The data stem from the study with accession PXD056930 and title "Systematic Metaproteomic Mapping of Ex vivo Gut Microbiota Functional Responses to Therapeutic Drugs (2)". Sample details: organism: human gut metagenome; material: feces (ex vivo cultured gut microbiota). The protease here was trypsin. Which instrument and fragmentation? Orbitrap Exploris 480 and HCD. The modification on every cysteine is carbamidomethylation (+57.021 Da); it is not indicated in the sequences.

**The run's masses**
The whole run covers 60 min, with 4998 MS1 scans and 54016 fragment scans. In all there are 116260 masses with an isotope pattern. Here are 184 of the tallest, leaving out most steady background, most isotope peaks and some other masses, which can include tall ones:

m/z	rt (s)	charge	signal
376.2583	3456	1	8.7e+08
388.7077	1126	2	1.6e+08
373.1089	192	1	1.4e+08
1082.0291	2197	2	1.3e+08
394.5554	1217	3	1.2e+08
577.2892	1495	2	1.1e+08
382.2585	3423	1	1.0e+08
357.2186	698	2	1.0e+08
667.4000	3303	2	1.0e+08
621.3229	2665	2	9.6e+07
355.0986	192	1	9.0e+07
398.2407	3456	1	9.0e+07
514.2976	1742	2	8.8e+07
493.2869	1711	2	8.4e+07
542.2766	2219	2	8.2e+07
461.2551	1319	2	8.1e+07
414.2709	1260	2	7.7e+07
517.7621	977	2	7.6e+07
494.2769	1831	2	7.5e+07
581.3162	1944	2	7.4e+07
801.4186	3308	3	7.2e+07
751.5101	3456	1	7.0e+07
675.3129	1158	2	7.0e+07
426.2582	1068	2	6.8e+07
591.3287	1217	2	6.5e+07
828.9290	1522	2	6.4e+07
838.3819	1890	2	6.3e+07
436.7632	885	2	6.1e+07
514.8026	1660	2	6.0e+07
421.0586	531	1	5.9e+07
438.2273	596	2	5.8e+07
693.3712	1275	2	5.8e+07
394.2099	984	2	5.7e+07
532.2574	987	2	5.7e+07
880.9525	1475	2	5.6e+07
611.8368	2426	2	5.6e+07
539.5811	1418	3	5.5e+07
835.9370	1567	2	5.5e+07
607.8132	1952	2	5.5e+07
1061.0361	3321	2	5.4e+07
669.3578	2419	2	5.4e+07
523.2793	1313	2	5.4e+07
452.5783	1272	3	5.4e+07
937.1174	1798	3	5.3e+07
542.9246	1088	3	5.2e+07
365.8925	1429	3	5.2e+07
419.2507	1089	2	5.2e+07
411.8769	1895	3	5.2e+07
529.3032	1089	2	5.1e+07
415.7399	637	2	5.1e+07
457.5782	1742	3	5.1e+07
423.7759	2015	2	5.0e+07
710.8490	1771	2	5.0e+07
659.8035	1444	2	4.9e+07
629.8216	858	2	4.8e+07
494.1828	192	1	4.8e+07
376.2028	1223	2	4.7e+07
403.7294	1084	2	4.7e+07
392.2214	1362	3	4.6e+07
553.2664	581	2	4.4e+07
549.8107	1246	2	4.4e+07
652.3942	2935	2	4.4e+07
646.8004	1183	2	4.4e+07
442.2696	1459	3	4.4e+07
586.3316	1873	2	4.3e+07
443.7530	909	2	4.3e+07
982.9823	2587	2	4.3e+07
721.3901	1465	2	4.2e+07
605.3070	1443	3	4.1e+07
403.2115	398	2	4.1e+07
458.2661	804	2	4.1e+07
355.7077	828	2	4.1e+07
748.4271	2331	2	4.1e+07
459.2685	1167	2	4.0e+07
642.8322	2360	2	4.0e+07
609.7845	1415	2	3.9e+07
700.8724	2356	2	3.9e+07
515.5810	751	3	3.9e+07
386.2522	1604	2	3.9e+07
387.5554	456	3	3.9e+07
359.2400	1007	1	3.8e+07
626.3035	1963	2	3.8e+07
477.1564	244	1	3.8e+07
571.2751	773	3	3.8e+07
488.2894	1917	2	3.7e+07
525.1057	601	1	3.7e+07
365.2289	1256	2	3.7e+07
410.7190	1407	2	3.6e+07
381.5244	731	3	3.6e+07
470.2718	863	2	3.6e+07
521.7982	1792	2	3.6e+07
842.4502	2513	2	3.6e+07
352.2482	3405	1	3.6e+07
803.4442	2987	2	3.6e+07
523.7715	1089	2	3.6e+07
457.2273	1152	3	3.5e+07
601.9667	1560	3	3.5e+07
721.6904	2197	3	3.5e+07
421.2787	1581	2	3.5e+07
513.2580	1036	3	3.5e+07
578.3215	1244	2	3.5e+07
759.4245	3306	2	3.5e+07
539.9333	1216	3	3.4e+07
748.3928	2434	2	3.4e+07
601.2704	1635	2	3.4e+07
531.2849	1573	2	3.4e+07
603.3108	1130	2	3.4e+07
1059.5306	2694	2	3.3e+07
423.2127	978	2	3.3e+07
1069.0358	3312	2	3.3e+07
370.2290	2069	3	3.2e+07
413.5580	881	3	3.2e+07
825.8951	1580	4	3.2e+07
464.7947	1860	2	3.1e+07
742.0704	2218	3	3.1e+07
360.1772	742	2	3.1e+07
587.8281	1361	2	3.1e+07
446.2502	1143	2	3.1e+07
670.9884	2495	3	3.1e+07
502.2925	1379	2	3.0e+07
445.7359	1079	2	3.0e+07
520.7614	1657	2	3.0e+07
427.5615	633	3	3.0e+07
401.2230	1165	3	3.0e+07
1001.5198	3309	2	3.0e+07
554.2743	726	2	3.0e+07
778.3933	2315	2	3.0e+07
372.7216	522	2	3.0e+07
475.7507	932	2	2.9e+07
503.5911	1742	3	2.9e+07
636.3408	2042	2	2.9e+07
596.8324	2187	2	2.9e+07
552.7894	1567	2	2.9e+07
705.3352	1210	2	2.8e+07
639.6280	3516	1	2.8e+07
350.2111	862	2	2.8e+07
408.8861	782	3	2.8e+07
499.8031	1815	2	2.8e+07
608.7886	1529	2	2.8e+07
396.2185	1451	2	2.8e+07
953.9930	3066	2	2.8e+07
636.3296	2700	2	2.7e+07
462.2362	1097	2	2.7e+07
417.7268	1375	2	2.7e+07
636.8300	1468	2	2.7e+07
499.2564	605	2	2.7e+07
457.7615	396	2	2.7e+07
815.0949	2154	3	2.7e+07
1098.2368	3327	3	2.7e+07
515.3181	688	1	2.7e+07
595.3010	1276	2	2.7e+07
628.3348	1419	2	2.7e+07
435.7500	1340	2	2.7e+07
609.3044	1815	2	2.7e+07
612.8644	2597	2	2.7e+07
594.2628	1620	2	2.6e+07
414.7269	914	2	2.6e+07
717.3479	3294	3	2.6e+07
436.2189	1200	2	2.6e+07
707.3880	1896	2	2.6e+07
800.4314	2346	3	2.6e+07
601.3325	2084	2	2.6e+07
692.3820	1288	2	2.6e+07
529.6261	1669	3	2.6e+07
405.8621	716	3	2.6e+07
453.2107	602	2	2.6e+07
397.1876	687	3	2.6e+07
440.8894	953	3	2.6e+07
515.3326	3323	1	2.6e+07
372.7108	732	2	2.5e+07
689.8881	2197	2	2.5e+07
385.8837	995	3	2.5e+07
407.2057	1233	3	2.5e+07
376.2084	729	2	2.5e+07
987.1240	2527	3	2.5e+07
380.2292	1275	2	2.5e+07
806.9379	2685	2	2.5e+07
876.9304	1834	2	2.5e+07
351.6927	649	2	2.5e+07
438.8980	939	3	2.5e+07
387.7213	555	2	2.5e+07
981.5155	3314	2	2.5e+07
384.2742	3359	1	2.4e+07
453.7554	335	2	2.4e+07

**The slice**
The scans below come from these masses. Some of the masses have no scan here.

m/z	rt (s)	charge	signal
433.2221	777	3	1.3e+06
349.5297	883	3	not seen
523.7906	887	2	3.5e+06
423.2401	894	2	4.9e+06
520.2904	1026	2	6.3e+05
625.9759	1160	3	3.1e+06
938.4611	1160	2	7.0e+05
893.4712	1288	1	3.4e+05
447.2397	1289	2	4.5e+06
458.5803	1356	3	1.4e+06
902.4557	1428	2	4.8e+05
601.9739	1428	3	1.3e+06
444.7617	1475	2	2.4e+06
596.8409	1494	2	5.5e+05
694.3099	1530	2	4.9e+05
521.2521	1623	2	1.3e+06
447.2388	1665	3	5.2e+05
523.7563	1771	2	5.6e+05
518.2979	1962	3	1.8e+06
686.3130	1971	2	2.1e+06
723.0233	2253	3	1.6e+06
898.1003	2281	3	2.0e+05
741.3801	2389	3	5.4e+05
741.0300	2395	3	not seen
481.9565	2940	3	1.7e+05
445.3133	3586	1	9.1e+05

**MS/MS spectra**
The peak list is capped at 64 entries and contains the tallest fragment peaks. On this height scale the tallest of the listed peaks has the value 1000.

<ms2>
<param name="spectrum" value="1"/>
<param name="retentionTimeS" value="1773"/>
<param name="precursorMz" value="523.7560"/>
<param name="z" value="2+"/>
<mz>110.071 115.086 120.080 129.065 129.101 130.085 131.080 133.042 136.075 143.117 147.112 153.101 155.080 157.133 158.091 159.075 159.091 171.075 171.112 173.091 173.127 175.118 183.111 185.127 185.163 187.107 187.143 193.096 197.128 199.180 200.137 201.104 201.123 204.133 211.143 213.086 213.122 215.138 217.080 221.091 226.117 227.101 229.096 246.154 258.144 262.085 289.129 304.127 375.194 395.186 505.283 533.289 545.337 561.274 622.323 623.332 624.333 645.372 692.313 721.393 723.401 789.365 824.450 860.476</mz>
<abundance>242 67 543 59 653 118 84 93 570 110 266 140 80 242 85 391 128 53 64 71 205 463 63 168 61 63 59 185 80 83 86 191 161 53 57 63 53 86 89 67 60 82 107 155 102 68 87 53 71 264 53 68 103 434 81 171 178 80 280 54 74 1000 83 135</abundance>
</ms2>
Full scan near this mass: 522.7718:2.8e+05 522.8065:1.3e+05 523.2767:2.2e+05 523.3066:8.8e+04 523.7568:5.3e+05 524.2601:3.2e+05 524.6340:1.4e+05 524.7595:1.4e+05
Peaks accounted for:
175.12 → y_1 +R
246.15 → y_2 +A
375.19 → y_3 +E
561.27 → y_4 +W
692.31 → y_5 +M
789.37 → y_6 +P
395.19 → y_6++
159.08 → b_2 +TG
258.14 → b_3 +V
158.09 → y_1-NH3
131.08 → a_2
159.09 → Imm-W
Assignment: TGVPMWEAR
Probability correct: 99%

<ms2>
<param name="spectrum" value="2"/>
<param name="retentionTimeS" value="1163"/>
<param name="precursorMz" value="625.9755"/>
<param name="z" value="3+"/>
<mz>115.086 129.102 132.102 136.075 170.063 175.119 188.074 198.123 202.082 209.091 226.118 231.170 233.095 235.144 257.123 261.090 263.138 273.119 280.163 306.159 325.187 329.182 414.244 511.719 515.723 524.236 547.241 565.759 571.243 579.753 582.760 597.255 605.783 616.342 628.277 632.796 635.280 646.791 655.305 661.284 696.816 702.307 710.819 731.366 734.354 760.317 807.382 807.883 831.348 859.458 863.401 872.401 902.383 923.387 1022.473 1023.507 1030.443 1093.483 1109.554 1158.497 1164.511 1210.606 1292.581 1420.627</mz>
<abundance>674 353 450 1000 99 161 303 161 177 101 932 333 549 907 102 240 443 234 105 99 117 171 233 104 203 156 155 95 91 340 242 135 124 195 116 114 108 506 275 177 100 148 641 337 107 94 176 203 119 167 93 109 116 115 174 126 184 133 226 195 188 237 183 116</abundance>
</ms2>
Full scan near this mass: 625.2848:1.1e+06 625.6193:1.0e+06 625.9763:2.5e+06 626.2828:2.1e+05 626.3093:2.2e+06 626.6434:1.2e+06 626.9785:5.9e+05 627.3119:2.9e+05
Peaks accounted for:
132.10 → y_1 +L
231.17 → y_2 +V
807.38 → y_15++
263.14 → b_2 +VY
511.72 → b_9++
1093.48 → b_10 +A
547.24 → b_10++
1164.51 → b_11 +A
582.76 → b_11++
1292.58 → b_12 +Q
646.79 → b_12++
1420.63 → b_13 +Q
710.82 → b_13++
734.35 → y_13-H2O++
702.31 → b_13-NH3++
235.14 → a_2
325.19 → PQV internal
136.08 → Imm-Y
807.88 → y_15++ 13C
Assignment: VYAGNEHNHAAQQPQVL
Probability correct: 99%

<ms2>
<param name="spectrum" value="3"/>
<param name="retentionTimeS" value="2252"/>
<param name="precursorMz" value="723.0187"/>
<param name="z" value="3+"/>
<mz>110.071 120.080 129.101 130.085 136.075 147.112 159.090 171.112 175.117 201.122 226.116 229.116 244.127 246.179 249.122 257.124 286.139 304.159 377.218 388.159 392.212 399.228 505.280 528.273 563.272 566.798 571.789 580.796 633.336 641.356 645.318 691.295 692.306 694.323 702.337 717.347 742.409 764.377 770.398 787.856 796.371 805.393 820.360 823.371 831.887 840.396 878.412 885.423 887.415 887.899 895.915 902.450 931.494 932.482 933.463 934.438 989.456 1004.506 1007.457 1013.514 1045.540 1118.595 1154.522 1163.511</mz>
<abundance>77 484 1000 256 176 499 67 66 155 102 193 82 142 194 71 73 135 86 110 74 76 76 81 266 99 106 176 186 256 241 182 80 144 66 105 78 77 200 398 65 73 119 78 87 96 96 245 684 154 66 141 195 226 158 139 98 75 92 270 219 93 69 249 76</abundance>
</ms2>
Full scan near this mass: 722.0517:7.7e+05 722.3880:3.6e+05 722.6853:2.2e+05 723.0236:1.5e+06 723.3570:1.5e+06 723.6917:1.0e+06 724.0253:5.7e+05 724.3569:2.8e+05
Peaks accounted for:
147.11 → y_1 +K
246.18 → y_2 +V
377.22 → y_3 +M
505.28 → y_4 +Q
691.30 → y_12++
933.46 → b_9
129.10 → y_1-H2O
130.09 → y_1-NH3
Assignment: VQGSSTLLM(ox)TDCAPNAQMVK
Probability correct: 70%
Other candidates: something else (prob. 30%)

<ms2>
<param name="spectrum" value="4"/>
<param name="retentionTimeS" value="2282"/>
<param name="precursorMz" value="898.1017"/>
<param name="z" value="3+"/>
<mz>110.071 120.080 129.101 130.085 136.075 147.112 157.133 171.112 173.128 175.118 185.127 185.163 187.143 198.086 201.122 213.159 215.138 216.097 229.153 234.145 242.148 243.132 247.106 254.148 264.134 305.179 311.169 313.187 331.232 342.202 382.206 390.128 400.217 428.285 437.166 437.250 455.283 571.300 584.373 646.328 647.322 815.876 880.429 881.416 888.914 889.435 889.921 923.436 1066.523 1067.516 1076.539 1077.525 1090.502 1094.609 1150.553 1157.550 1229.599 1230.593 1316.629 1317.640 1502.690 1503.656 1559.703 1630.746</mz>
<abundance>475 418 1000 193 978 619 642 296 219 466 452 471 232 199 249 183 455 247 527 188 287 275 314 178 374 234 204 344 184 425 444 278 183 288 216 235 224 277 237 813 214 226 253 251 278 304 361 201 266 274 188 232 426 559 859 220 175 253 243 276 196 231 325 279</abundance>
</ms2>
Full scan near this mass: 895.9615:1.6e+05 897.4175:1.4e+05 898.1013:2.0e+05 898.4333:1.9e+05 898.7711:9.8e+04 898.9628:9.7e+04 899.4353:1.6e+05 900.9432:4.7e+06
Peaks accounted for:
147.11 → y_1 +K
234.15 → y_2 +S
305.18 → y_3 +A
1076.54 → y_10
1559.70 → y_15
1630.75 → y_16 +A
815.88 → y_16++
1090.50 → y_21++
185.13 → b_2 +AL
313.19 → b_3 +Q
400.22 → b_4 +S
129.10 → y_1-H2O
130.09 → y_1-NH3
382.21 → b_4-H2O
157.13 → a_2
198.09 → ASG-H2O internal
216.10 → ASG internal
437.17 → GYDT internal
110.07 → Imm-H
136.08 → Imm-Y
Assignment: ALQSIGYDTIASGDSHNDLGMIQASK
Probability correct: 90%

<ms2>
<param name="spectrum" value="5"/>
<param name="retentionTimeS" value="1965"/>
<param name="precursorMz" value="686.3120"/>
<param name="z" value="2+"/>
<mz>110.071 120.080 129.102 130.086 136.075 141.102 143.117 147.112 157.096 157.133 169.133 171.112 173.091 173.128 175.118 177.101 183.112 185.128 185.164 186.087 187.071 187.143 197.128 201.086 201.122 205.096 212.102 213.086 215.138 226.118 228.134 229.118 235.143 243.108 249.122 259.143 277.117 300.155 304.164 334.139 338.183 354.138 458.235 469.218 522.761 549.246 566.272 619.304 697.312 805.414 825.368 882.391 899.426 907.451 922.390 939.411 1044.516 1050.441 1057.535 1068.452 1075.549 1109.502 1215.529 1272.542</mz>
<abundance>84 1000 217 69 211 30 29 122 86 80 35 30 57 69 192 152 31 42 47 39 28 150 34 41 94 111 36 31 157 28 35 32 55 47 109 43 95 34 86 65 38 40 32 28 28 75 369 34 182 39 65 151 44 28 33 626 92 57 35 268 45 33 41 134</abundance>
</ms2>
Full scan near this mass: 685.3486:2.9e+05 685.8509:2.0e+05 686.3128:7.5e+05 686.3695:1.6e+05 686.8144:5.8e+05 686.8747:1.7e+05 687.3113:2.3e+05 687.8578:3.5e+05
Peaks accounted for:
175.12 → y_1 +R
338.18 → y_2 +Y
469.22 → y_3 +M
566.27 → y_4 +P
697.31 → y_5 +M
825.37 → y_6 +Q
882.39 → y_7 +G
939.41 → y_8 +G
1068.45 → y_9 +E
1215.53 → y_10 +F
1272.54 → y_11 +G
157.10 → b_2 +VG
304.16 → b_3 +F
549.25 → y_4-NH3
922.39 → y_8-NH3
1050.44 → y_9-H2O
129.10 → a_2
177.10 → GF-CO internal
186.09 → GQ internal
187.07 → EG internal
205.10 → GF internal
243.11 → GGQ internal
249.12 → FE-CO internal
277.12 → FE internal
334.14 → GFE internal
120.08 → Imm-F
136.08 → Imm-Y
Assignment: VGFEGGQMPMYR
Probability correct: 99%

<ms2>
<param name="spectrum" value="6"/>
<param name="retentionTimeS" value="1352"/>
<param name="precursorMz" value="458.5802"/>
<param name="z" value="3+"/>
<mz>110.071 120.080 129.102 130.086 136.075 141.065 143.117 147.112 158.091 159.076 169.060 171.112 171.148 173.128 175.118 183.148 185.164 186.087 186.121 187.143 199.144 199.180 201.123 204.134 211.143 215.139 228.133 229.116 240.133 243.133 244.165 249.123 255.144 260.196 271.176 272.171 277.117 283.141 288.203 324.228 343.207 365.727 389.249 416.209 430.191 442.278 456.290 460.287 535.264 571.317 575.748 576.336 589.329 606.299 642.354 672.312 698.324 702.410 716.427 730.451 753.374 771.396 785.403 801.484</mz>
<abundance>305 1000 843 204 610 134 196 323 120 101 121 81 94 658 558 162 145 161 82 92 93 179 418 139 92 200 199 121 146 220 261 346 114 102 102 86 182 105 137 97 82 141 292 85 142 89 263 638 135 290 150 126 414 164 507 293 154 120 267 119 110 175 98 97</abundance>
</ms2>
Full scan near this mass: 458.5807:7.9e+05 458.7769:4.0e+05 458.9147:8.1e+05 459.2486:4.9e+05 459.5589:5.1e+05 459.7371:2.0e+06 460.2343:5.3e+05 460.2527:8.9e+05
Peaks accounted for:
175.12 → y_1 +R
288.20 → y_2 +I
389.25 → y_3 +T
460.29 → y_4 +A
589.33 → y_5 +E
702.41 → y_6 +L
243.13 → b_2 +LE
672.31 → b_6
785.40 → b_7 +L
158.09 → y_1-NH3
271.18 → y_2-NH3
442.28 → y_4-H2O
571.32 → y_5-H2O
215.14 → a_2
430.19 → KGED internal
Assignment: LEKGEDLEATIR
Probability correct: 99%

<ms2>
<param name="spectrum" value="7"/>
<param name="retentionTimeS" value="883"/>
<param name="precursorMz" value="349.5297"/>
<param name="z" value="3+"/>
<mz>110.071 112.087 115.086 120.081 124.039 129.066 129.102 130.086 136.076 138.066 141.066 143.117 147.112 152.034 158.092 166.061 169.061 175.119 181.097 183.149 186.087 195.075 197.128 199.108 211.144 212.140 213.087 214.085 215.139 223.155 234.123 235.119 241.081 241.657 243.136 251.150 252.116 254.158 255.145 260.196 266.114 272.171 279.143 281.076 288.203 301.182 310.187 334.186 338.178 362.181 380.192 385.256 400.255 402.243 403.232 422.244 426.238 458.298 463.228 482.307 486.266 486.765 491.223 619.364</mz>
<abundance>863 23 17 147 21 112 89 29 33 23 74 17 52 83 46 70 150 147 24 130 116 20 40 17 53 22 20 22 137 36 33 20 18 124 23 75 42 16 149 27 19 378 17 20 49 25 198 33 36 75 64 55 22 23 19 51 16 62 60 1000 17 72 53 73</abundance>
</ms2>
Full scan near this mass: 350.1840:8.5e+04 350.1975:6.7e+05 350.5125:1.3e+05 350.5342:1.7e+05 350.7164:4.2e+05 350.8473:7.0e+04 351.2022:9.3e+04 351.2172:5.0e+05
Peaks accounted for:
175.12 → y_1 +R
272.17 → y_2 +P
385.26 → y_3 +I
482.31 → y_4 +P
241.66 → y_4++
619.36 → y_5 +H
310.19 → y_5++
186.09 → b_2 +GQ
255.15 → y_2-NH3
422.24 → y_7-H2O++
486.77 → y_8-NH3++
169.06 → b_2-NH3
158.09 → a_2
183.15 → PI-CO internal
211.14 → PI internal
215.14 → EI-CO internal
223.16 → IH-CO internal
235.12 → HP internal
243.14 → EI internal
251.15 → IH internal
362.18 → EIH-H2O internal
380.19 → EIH internal
110.07 → Imm-H
112.09 → Imm-R-NH3
Assignment: GQEIHPIPR
Probability correct: 99%

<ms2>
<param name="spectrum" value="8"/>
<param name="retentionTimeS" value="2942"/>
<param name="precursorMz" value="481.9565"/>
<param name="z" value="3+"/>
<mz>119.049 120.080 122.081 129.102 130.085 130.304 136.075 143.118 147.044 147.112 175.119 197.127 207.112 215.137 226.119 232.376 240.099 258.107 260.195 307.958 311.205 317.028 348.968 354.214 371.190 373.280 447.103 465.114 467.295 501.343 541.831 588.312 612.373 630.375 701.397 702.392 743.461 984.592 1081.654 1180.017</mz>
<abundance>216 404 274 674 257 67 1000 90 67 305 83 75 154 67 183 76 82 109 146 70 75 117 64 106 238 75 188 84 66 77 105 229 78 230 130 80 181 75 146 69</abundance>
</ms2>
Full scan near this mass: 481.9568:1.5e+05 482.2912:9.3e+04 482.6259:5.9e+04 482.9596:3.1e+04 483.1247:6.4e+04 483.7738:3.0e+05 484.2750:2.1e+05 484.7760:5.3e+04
Peaks accounted for:
147.11 → y_1 +K
260.20 → y_2 +L
373.28 → y_3 +L
501.34 → y_4 +Q
630.38 → y_5 +E
743.46 → y_6 +L
984.59 → y_9 +GAL
1081.65 → y_10 +P
588.31 → b_6
701.40 → b_7 +L
129.10 → y_1-H2O
130.09 → y_1-NH3
612.37 → y_5-H2O
207.11 → a_2
226.12 → PGA internal
240.10 → EQ-H2O internal
258.11 → EQ internal
354.21 → AKPG internal
371.19 → LEQ internal
136.08 → Imm-Y
Assignment: YAKPGALLEQLLK
Probability correct: 99%

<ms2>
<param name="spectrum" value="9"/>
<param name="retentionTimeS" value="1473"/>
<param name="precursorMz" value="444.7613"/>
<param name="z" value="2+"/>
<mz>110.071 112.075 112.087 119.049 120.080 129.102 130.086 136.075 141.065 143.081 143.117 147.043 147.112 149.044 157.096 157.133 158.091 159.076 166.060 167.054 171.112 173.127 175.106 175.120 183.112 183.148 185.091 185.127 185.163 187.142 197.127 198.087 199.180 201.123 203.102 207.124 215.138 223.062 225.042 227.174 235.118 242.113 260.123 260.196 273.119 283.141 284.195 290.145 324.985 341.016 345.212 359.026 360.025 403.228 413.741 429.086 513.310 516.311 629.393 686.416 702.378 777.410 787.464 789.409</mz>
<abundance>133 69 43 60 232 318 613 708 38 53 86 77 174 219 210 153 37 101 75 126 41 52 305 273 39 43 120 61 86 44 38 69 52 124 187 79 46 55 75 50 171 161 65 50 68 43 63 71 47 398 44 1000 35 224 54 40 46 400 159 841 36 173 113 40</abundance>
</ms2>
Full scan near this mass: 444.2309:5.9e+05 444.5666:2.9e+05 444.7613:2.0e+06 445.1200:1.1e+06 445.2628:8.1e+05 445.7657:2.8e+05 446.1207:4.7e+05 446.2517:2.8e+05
Peaks accounted for:
175.12 → y_1 +R
290.15 → y_2 +D
403.23 → y_3 +I
516.31 → y_4 +L
629.39 → y_5 +L
686.42 → y_6 +G
787.46 → y_7 +T
203.10 → b_2 +TT
260.12 → b_3 +G
158.09 → y_1-NH3
273.12 → y_2-NH3
185.09 → b_2-H2O
242.11 → b_3-H2O
175.11 → a_2
284.20 → GLL internal
112.09 → Imm-R-NH3
Assignment: TTGLLIDR
Probability correct: 99%

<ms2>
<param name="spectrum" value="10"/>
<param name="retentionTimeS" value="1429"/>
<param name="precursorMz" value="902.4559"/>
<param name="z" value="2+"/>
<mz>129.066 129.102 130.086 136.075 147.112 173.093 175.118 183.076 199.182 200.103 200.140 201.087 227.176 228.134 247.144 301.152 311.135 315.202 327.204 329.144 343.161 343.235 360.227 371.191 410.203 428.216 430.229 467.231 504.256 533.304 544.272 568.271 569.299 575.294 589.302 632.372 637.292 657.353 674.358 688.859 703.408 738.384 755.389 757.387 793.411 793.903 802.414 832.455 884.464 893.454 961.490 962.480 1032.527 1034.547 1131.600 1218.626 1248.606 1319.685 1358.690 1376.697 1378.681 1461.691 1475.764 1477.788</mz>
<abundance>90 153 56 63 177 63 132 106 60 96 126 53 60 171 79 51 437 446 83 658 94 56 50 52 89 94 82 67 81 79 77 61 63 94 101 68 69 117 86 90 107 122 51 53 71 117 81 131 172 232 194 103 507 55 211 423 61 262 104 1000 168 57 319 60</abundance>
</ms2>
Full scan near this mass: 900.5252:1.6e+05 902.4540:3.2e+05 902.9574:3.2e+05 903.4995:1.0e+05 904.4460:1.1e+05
Peaks accounted for:
147.11 → y_1 +K
533.30 → y_4 +RTE
632.37 → y_5 +V
703.41 → y_6 +A
832.46 → y_7 +E
961.49 → y_8 +E
1032.53 → y_9 +A
1131.60 → y_10 +V
1218.63 → y_11 +S
1319.69 → y_12 +T
1376.70 → y_13 +G
688.86 → y_13++
1475.76 → y_14 +V
738.38 → y_14++
802.41 → y_15++ +Q
201.09 → b_2 +EA
329.14 → b_3 +Q
428.22 → b_4 +V
129.10 → y_1-H2O
130.09 → y_1-NH3
1358.69 → y_13-H2O
793.41 → y_15-H2O++
793.90 → y_15-NH3++
183.08 → b_2-H2O
311.14 → b_3-H2O
410.20 → b_4-H2O
467.23 → b_5-H2O
568.27 → b_6-H2O
173.09 → a_2
301.15 → a_3
893.45 → precursor-H2O++
200.10 → AQ internal
200.14 → QV-CO internal
228.13 → QV internal
Assignment: EAQVGTSVAEEAVRTEK
Probability correct: 99%

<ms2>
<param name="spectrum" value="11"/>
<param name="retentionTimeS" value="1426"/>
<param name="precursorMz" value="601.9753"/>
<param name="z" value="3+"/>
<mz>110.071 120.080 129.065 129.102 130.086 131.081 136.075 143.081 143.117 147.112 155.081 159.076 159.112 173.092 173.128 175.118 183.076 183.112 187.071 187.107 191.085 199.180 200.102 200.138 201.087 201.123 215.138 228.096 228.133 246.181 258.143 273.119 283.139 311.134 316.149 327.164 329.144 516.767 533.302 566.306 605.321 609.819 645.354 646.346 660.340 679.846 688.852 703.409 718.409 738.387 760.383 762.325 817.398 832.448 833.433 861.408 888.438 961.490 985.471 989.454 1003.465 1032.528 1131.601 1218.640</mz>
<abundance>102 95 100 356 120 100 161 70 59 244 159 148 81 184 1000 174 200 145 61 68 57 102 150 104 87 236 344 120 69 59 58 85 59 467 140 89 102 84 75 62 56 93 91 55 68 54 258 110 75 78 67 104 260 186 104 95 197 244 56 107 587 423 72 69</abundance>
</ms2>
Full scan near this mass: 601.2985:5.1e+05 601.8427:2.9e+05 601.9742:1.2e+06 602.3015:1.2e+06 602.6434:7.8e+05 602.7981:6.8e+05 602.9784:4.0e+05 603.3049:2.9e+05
The same neutral mass as scan 10, in a different charge state and at about the same time. Recurring here: that scan's y_6, y_7, y_8, y_9, y_10, y_11, y_13++ and y_14++.
Peaks accounted for:
147.11 → y_1 +K
533.30 → y_4 +RTE
703.41 → y_6 +AV
832.45 → y_7 +E
961.49 → y_8 +E
1032.53 → y_9 +A
516.77 → y_9++
1131.60 → y_10 +V
566.31 → y_10++
1218.64 → y_11 +S
609.82 → y_11++
660.34 → y_12++ +T
688.85 → y_13++ +G
738.39 → y_14++ +V
201.09 → b_2 +EA
329.14 → b_3 +Q
129.10 → y_1-H2O
130.09 → y_1-NH3
258.14 → y_2-H2O
679.85 → y_13-H2O++
183.08 → b_2-H2O
311.13 → b_3-H2O
173.09 → a_2
Assignment: EAQVGTSVAEEAVRTEK
Probability correct: 99%

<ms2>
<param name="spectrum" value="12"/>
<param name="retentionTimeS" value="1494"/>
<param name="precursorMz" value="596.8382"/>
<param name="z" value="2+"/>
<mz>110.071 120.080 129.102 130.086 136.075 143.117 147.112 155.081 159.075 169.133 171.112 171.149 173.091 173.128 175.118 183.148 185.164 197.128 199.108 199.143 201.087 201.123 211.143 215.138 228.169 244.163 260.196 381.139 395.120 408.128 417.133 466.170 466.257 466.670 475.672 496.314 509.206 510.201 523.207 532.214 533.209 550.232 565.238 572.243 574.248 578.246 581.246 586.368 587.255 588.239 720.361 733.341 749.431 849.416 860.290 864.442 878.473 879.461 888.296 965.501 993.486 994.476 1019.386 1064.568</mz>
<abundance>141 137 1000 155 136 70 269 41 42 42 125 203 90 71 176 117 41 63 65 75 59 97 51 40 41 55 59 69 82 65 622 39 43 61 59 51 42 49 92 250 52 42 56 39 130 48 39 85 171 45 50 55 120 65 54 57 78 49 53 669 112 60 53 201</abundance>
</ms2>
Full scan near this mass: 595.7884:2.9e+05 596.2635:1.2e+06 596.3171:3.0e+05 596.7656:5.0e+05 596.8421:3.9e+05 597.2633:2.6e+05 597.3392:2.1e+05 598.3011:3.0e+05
Peaks accounted for:
175.12 → y_1 +R
586.37 → y_5
749.43 → y_6 +Y
878.47 → y_7 +E
965.50 → y_8 +S
1064.57 → y_9 +V
228.17 → b_2 +KV
211.14 → b_2-NH3
136.08 → Imm-Y
Assignment: KVSEYGLQLR
Probability correct: 50%
Other candidates: KVSEYGIQLR (prob. 50%)

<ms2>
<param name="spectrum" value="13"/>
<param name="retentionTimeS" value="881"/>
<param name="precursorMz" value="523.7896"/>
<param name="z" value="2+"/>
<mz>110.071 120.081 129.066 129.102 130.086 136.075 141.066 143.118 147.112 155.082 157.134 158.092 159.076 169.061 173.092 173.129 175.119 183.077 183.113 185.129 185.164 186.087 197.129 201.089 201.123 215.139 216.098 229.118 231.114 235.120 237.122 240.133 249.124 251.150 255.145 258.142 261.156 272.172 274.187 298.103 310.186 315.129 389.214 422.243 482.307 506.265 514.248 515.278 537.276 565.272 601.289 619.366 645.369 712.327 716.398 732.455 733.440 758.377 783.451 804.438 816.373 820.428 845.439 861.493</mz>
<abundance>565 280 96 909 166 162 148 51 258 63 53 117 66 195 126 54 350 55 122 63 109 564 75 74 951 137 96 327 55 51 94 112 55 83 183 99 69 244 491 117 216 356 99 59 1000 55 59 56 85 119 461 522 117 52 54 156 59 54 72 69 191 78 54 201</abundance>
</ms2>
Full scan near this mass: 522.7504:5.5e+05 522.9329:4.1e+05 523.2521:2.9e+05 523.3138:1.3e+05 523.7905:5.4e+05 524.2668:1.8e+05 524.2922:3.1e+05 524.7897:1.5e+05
Same neutral mass as scan 7, in a different charge state and at about the same time. Shared peaks include that scan's b_2, y_1, y_2, y_4, y_5 and y_5++.
Peaks accounted for:
175.12 → y_1 +R
272.17 → y_2 +P
482.31 → y_4 +PI
619.37 → y_5 +H
310.19 → y_5++
732.46 → y_6 +I
861.49 → y_7 +E
186.09 → b_2 +GQ
315.13 → b_3 +E
565.27 → b_5 +IH
255.15 → y_2-NH3
422.24 → y_7-H2O++
169.06 → b_2-NH3
298.10 → b_3-NH3
758.38 → b_7-NH3
158.09 → a_2
537.28 → a_5
515.28 → precursor-NH3++
235.12 → HP internal
251.15 → IH internal
110.07 → Imm-H
Assignment: GQEIHPIPR
Probability correct: 99%

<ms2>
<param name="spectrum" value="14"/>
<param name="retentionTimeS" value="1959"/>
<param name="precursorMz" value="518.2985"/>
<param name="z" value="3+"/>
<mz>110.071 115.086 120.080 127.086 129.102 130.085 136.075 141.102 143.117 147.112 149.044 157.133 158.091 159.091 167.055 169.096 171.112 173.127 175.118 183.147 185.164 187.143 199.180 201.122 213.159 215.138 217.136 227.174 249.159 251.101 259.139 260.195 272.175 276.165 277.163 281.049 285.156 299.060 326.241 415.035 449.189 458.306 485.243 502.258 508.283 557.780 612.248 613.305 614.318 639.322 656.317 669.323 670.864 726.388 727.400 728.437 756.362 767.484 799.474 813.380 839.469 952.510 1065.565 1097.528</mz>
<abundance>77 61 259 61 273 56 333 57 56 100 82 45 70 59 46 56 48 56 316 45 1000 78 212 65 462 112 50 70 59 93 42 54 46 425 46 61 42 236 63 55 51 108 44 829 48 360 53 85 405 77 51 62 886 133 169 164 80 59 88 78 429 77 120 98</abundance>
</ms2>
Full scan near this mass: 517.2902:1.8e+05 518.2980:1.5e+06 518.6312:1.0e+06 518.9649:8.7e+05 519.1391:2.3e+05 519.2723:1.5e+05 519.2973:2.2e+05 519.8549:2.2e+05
Peaks accounted for:
175.12 → y_1 +R
276.17 → y_2 +T
502.26 → y_4 +PE
557.78 → y_10++
614.32 → y_11++ +I
670.86 → y_12++ +L
727.40 → y_13++ +I
213.16 → b_2 +VI
326.24 → b_3 +L
158.09 → y_1-NH3
259.14 → y_2-NH3
756.36 → y_6-NH3
813.38 → y_7-NH3
1097.53 → y_10-NH3
185.16 → a_2
143.12 → IG-CO internal
171.11 → IG internal
199.18 → IL-CO internal
227.17 → IL internal
285.16 → IGN internal
Assignment: VILIGNLGRDPETR
Probability correct: 99%

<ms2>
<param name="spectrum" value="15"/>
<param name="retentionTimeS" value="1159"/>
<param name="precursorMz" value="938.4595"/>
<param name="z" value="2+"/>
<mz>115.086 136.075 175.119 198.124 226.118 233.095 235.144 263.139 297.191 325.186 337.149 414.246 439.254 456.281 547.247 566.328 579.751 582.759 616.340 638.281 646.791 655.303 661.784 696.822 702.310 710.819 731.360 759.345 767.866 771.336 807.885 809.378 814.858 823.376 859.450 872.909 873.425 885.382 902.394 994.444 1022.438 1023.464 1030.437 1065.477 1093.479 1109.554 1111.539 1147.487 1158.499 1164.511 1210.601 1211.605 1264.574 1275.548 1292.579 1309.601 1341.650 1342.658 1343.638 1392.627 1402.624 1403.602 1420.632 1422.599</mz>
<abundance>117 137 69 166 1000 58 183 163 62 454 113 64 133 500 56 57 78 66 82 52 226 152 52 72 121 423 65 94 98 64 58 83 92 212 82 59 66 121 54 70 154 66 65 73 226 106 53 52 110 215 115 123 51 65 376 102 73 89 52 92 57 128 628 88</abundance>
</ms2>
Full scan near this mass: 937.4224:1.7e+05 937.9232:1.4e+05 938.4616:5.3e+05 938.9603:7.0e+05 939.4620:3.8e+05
Same neutral mass as scan 2, in a different charge state and at about the same time. Recurring here: scan 2's b_10, b_10++, b_11, b_11++, b_12, b_12++, b_13 and b_13++.
Peaks accounted for:
456.28 → y_4
263.14 → b_2 +VY
771.34 → b_7
885.38 → b_8 +N
1022.44 → b_9 +H
1093.48 → b_10 +A
547.25 → b_10++
1164.51 → b_11 +A
582.76 → b_11++
1292.58 → b_12 +Q
646.79 → b_12++
1420.63 → b_13 +Q
710.82 → b_13++
759.35 → b_14++ +P
823.38 → b_15++ +Q
872.91 → b_16++ +V
439.25 → y_4-NH3
1147.49 → b_11-NH3
1275.55 → b_12-NH3
638.28 → b_12-NH3++
1402.62 → b_13-H2O
1403.60 → b_13-NH3
702.31 → b_13-NH3++
814.86 → b_15-NH3++
235.14 → a_2
994.44 → a_9
1065.48 → a_10
1264.57 → a_12
198.12 → QP-CO internal
226.12 → QP internal
325.19 → PQV internal
136.08 → Imm-Y
Assignment: VYAGNEHNHAAQQPQVL
Probability correct: 99%

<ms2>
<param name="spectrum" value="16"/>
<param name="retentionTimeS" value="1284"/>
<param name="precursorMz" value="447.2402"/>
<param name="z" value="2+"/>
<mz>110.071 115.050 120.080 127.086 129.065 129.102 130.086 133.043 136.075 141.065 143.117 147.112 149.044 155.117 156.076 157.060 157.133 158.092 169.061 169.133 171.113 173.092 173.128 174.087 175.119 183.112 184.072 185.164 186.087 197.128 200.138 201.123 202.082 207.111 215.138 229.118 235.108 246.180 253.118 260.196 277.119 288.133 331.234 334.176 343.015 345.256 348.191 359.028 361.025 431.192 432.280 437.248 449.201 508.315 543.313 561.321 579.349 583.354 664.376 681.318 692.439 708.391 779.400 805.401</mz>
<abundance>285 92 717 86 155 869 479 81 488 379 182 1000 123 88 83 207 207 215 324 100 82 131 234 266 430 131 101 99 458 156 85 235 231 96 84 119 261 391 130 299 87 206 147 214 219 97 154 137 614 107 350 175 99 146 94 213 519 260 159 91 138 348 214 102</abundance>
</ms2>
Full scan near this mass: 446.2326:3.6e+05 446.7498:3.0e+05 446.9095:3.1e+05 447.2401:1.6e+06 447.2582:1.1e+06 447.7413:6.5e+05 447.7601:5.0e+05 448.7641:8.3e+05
Peaks accounted for:
147.11 → y_1 +K
260.20 → y_2 +I
331.23 → y_3 +A
432.28 → y_4 +T
561.32 → y_5 +E
708.39 → y_6 +F
186.09 → b_2 +AN
129.10 → y_1-H2O
130.09 → y_1-NH3
543.31 → y_5-H2O
805.40 → y_7-NH3
169.06 → b_2-NH3
158.09 → a_2
449.20 → FETA internal
120.08 → Imm-F
Assignment: ANFETAIK
Probability correct: 99%

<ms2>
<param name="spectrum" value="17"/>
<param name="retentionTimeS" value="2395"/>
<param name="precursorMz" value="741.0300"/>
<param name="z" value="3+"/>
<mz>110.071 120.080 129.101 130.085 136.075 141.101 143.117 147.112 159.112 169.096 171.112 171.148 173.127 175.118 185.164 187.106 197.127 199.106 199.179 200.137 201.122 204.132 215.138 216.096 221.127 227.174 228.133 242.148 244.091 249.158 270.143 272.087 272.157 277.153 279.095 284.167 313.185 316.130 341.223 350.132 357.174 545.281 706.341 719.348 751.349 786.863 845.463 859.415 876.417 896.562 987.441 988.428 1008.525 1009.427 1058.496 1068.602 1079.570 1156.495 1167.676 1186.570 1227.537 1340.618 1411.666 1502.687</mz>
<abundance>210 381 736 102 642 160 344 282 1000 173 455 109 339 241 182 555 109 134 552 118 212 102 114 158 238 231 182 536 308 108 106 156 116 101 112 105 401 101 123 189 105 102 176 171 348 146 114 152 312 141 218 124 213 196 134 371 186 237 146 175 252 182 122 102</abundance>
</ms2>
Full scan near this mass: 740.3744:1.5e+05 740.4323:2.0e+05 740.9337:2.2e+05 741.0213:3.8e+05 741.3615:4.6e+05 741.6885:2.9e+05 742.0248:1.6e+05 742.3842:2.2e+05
Peaks accounted for:
175.12 → y_1 +R
706.34 → y_7
1009.43 → y_10 +GMD
1156.50 → y_11 +F
1227.54 → y_12 +A
1340.62 → y_13 +L
1411.67 → y_14 +A
876.42 → y_18++
227.17 → b_2 +II
199.18 → a_2
270.14 → PTA internal
357.17 → INE internal
120.08 → Imm-F
Assignment: IINEPTAAALAFGMDKGGSSDR
Probability correct: 90%

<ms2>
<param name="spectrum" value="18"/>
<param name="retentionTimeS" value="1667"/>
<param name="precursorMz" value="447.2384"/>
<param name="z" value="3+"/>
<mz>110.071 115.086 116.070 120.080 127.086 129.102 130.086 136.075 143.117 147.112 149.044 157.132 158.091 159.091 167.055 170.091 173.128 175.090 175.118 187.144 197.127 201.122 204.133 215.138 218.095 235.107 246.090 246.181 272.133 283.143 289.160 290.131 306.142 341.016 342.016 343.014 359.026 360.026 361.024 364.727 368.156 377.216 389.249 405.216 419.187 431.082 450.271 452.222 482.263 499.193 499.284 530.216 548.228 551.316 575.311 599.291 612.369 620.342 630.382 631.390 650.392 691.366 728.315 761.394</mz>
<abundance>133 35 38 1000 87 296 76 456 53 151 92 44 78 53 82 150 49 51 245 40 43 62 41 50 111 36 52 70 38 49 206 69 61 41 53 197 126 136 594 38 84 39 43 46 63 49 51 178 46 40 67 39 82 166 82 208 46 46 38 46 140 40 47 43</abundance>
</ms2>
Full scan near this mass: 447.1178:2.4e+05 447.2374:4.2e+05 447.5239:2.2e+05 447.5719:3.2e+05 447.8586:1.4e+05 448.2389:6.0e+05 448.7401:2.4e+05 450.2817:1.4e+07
Peaks accounted for: none
Assignment: no confident match

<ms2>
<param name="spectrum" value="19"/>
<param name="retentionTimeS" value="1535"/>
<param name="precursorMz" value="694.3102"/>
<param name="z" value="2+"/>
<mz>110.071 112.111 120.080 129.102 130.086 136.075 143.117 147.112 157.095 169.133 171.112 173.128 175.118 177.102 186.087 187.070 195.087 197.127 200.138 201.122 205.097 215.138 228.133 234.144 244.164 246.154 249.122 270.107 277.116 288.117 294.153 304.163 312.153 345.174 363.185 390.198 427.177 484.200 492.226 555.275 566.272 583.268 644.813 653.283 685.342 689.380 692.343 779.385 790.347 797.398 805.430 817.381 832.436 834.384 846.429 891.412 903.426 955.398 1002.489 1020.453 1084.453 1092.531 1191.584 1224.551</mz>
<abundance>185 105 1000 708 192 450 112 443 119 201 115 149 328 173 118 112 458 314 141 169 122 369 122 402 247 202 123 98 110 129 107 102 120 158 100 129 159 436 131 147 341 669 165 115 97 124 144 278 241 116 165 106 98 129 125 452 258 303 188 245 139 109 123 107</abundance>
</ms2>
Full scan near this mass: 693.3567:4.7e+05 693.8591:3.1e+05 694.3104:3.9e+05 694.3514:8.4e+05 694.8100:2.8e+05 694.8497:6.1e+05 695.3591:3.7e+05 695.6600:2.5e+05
Compared with scan 5, this peptide measures about 16.00 Da heavier. Recurring here: that scan's b_2, b_3, y_1 and y_4. Moved by the same mass: that scan's y_8 to 955.40, y_9 to 1084.45.
Peaks accounted for:
175.12 → y_1 +R
566.27 → y_4 +PMY
955.40 → y_8
1084.45 → y_9 +E
157.10 → b_2 +VG
304.16 → b_3 +F
834.38 → y_7-CH4SO
891.41 → y_8-CH4SO
1020.45 → y_9-CH4SO
129.10 → a_2
120.08 → Imm-F
136.08 → Imm-Y
Assignment: VGFEGGQM(ox)PMYR
Probability correct: 90%

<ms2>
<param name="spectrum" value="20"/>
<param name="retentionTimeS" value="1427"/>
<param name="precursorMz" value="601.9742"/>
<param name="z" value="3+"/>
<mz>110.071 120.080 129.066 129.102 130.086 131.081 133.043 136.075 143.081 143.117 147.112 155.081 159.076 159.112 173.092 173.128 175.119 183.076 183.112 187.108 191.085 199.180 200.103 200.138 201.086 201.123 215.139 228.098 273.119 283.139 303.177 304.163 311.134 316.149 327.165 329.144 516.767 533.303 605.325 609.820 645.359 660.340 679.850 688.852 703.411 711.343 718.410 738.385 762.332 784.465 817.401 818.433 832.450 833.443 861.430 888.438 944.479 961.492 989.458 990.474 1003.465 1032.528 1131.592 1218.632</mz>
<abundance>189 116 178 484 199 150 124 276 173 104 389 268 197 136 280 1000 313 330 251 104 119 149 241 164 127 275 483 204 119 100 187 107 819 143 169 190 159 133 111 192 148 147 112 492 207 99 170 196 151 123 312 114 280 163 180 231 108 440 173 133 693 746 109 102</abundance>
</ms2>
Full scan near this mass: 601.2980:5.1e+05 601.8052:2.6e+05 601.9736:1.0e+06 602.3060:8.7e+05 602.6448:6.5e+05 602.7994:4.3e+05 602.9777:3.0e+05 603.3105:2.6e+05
The same precursor as scan 11 and at about the same time. Recurring here: scan 11's y_9, y_9++, y_10, y_11, y_11++, y_12++, y_13++ and y_14++.
Peaks accounted for:
147.11 → y_1 +K
533.30 → y_4 +RTE
703.41 → y_6 +AV
832.45 → y_7 +E
961.49 → y_8 +E
1032.53 → y_9 +A
516.77 → y_9++
1131.59 → y_10 +V
1218.63 → y_11 +S
609.82 → y_11++
660.34 → y_12++ +T
688.85 → y_13++ +G
738.39 → y_14++ +V
201.09 → b_2 +EA
329.14 → b_3 +Q
129.10 → y_1-H2O
130.09 → y_1-NH3
679.85 → y_13-H2O++
183.08 → b_2-H2O
311.13 → b_3-H2O
173.09 → a_2
Assignment: EAQVGTSVAEEAVRTEK
Probability correct: 99%

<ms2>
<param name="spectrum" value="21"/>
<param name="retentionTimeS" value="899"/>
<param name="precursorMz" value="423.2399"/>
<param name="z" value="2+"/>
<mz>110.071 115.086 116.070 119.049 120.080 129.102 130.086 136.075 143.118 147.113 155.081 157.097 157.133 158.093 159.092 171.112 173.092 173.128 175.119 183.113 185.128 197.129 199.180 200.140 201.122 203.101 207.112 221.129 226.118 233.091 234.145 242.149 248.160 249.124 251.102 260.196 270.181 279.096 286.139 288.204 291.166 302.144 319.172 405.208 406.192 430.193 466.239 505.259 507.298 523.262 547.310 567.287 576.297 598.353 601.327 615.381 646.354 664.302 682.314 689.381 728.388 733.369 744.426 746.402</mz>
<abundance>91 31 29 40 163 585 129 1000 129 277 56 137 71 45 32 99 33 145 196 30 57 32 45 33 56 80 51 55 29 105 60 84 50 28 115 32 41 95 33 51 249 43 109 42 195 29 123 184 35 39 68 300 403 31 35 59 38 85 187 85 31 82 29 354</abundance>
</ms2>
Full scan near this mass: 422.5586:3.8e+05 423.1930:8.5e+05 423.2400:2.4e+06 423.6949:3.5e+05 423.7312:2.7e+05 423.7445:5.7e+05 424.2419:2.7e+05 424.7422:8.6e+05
Peaks accounted for:
147.11 → y_1 +K
234.15 → y_2 +S
291.17 → y_3 +G
406.19 → y_4 +D
505.26 → y_5 +V
576.30 → y_6 +A
689.38 → y_7 +I
746.40 → y_8 +G
157.10 → b_2 +VG
270.18 → b_3 +I
130.09 → y_1-NH3
728.39 → y_8-H2O
129.10 → a_2
242.15 → GIA internal
286.14 → AVD internal
Assignment: VGIAVDGSK
Probability correct: 99%

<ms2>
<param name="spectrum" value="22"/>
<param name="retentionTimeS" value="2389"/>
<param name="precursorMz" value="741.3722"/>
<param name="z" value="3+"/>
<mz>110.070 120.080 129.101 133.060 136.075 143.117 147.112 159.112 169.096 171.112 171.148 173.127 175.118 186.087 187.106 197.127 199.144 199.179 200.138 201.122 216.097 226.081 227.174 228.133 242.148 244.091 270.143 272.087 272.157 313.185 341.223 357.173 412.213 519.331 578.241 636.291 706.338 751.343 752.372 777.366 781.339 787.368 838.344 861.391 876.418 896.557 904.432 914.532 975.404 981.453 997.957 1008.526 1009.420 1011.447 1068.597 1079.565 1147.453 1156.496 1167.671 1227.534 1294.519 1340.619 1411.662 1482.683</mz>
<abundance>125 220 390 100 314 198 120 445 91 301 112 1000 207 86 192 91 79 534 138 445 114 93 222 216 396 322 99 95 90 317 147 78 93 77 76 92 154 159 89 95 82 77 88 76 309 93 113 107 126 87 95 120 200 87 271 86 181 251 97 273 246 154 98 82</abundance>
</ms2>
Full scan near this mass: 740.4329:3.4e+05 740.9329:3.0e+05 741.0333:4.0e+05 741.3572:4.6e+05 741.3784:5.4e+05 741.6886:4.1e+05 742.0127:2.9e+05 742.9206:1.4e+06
Peaks accounted for:
175.12 → y_1 +R
578.24 → y_6
706.34 → y_7 +K
1009.42 → y_10 +GMD
1156.50 → y_11 +F
1227.53 → y_12 +A
1340.62 → y_13 +L
1411.66 → y_14 +A
1482.68 → y_15 +A
777.37 → y_16++ +A
876.42 → y_18++ +PT
997.96 → y_20++ +NE
227.17 → b_2 +II
199.18 → a_2
270.14 → PTA internal
357.17 → INE internal
412.21 → PTAAA internal
120.08 → Imm-F
Assignment: IINEPTAAALAFGMDKGGSSDR picked at isotope +1
Probability correct: 99%

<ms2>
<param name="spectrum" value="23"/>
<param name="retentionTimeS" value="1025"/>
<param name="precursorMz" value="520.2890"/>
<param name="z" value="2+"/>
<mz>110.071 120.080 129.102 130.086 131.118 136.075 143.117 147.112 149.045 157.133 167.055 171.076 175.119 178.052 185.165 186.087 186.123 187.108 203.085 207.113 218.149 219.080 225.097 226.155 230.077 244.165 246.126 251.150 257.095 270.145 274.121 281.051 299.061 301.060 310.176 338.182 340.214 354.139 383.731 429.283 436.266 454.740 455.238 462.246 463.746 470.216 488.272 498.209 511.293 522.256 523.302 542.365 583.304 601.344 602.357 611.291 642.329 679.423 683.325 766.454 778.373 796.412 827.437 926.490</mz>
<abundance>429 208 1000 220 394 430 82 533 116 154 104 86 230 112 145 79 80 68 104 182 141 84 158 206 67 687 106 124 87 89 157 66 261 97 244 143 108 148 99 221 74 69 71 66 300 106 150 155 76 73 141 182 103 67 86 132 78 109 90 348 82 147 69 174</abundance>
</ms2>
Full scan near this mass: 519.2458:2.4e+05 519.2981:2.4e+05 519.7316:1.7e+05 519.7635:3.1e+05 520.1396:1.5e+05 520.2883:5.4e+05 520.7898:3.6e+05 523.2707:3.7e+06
Peaks accounted for:
147.11 → y_1 +K
244.17 → y_2 +P
429.28 → y_4 +GK
542.37 → y_5 +L
679.42 → y_6 +H
340.21 → y_6++
766.45 → y_7 +S
383.73 → y_7++
926.49 → y_8 +C
463.75 → y_8++
274.12 → b_2 +LC
498.21 → b_4 +SH
611.29 → b_5 +L
796.41 → b_7 +GK
129.10 → y_1-H2O
130.09 → y_1-NH3
226.16 → y_2-H2O
454.74 → y_8-H2O++
246.13 → a_2
470.22 → a_4
583.30 → a_5
338.18 → SHL internal
436.27 → HLGK internal
110.07 → Imm-H
455.24 → y_8-H2O++ 13C
Assignment: LCSHLGKPK
Probability correct: 99%

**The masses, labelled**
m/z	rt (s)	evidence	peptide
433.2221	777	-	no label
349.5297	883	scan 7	GQEIHPIPR
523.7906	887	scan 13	GQEIHPIPR
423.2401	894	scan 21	VGIAVDGSK
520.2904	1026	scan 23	LCSHLGKPK
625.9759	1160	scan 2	VYAGNEHNHAAQQPQVL
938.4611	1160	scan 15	VYAGNEHNHAAQQPQVL
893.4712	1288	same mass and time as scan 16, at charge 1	ANFETAIK
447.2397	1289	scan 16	ANFETAIK
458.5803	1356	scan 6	LEKGEDLEATIR
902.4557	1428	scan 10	EAQVGTSVAEEAVRTEK
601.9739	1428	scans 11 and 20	EAQVGTSVAEEAVRTEK
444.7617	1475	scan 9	TTGLLIDR
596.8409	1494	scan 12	KVSEYGLQLR (I or L uncertain)
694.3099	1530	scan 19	VGFEGGQM(ox)PMYR
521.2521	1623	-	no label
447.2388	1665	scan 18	no label
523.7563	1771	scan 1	TGVPMWEAR
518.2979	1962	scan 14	VILIGNLGRDPETR
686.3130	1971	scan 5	VGFEGGQMPMYR
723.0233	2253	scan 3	VQGSSTLLM(ox)TDCAPNAQMVK (uncertain)
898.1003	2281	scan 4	ALQSIGYDTIASGDSHNDLGMIQASK
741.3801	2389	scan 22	IINEPTAAALAFGMDKGGSSDR picked at isotope +1
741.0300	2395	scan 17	IINEPTAAALAFGMDKGGSSDR
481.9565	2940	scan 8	YAKPGALLEQLLK
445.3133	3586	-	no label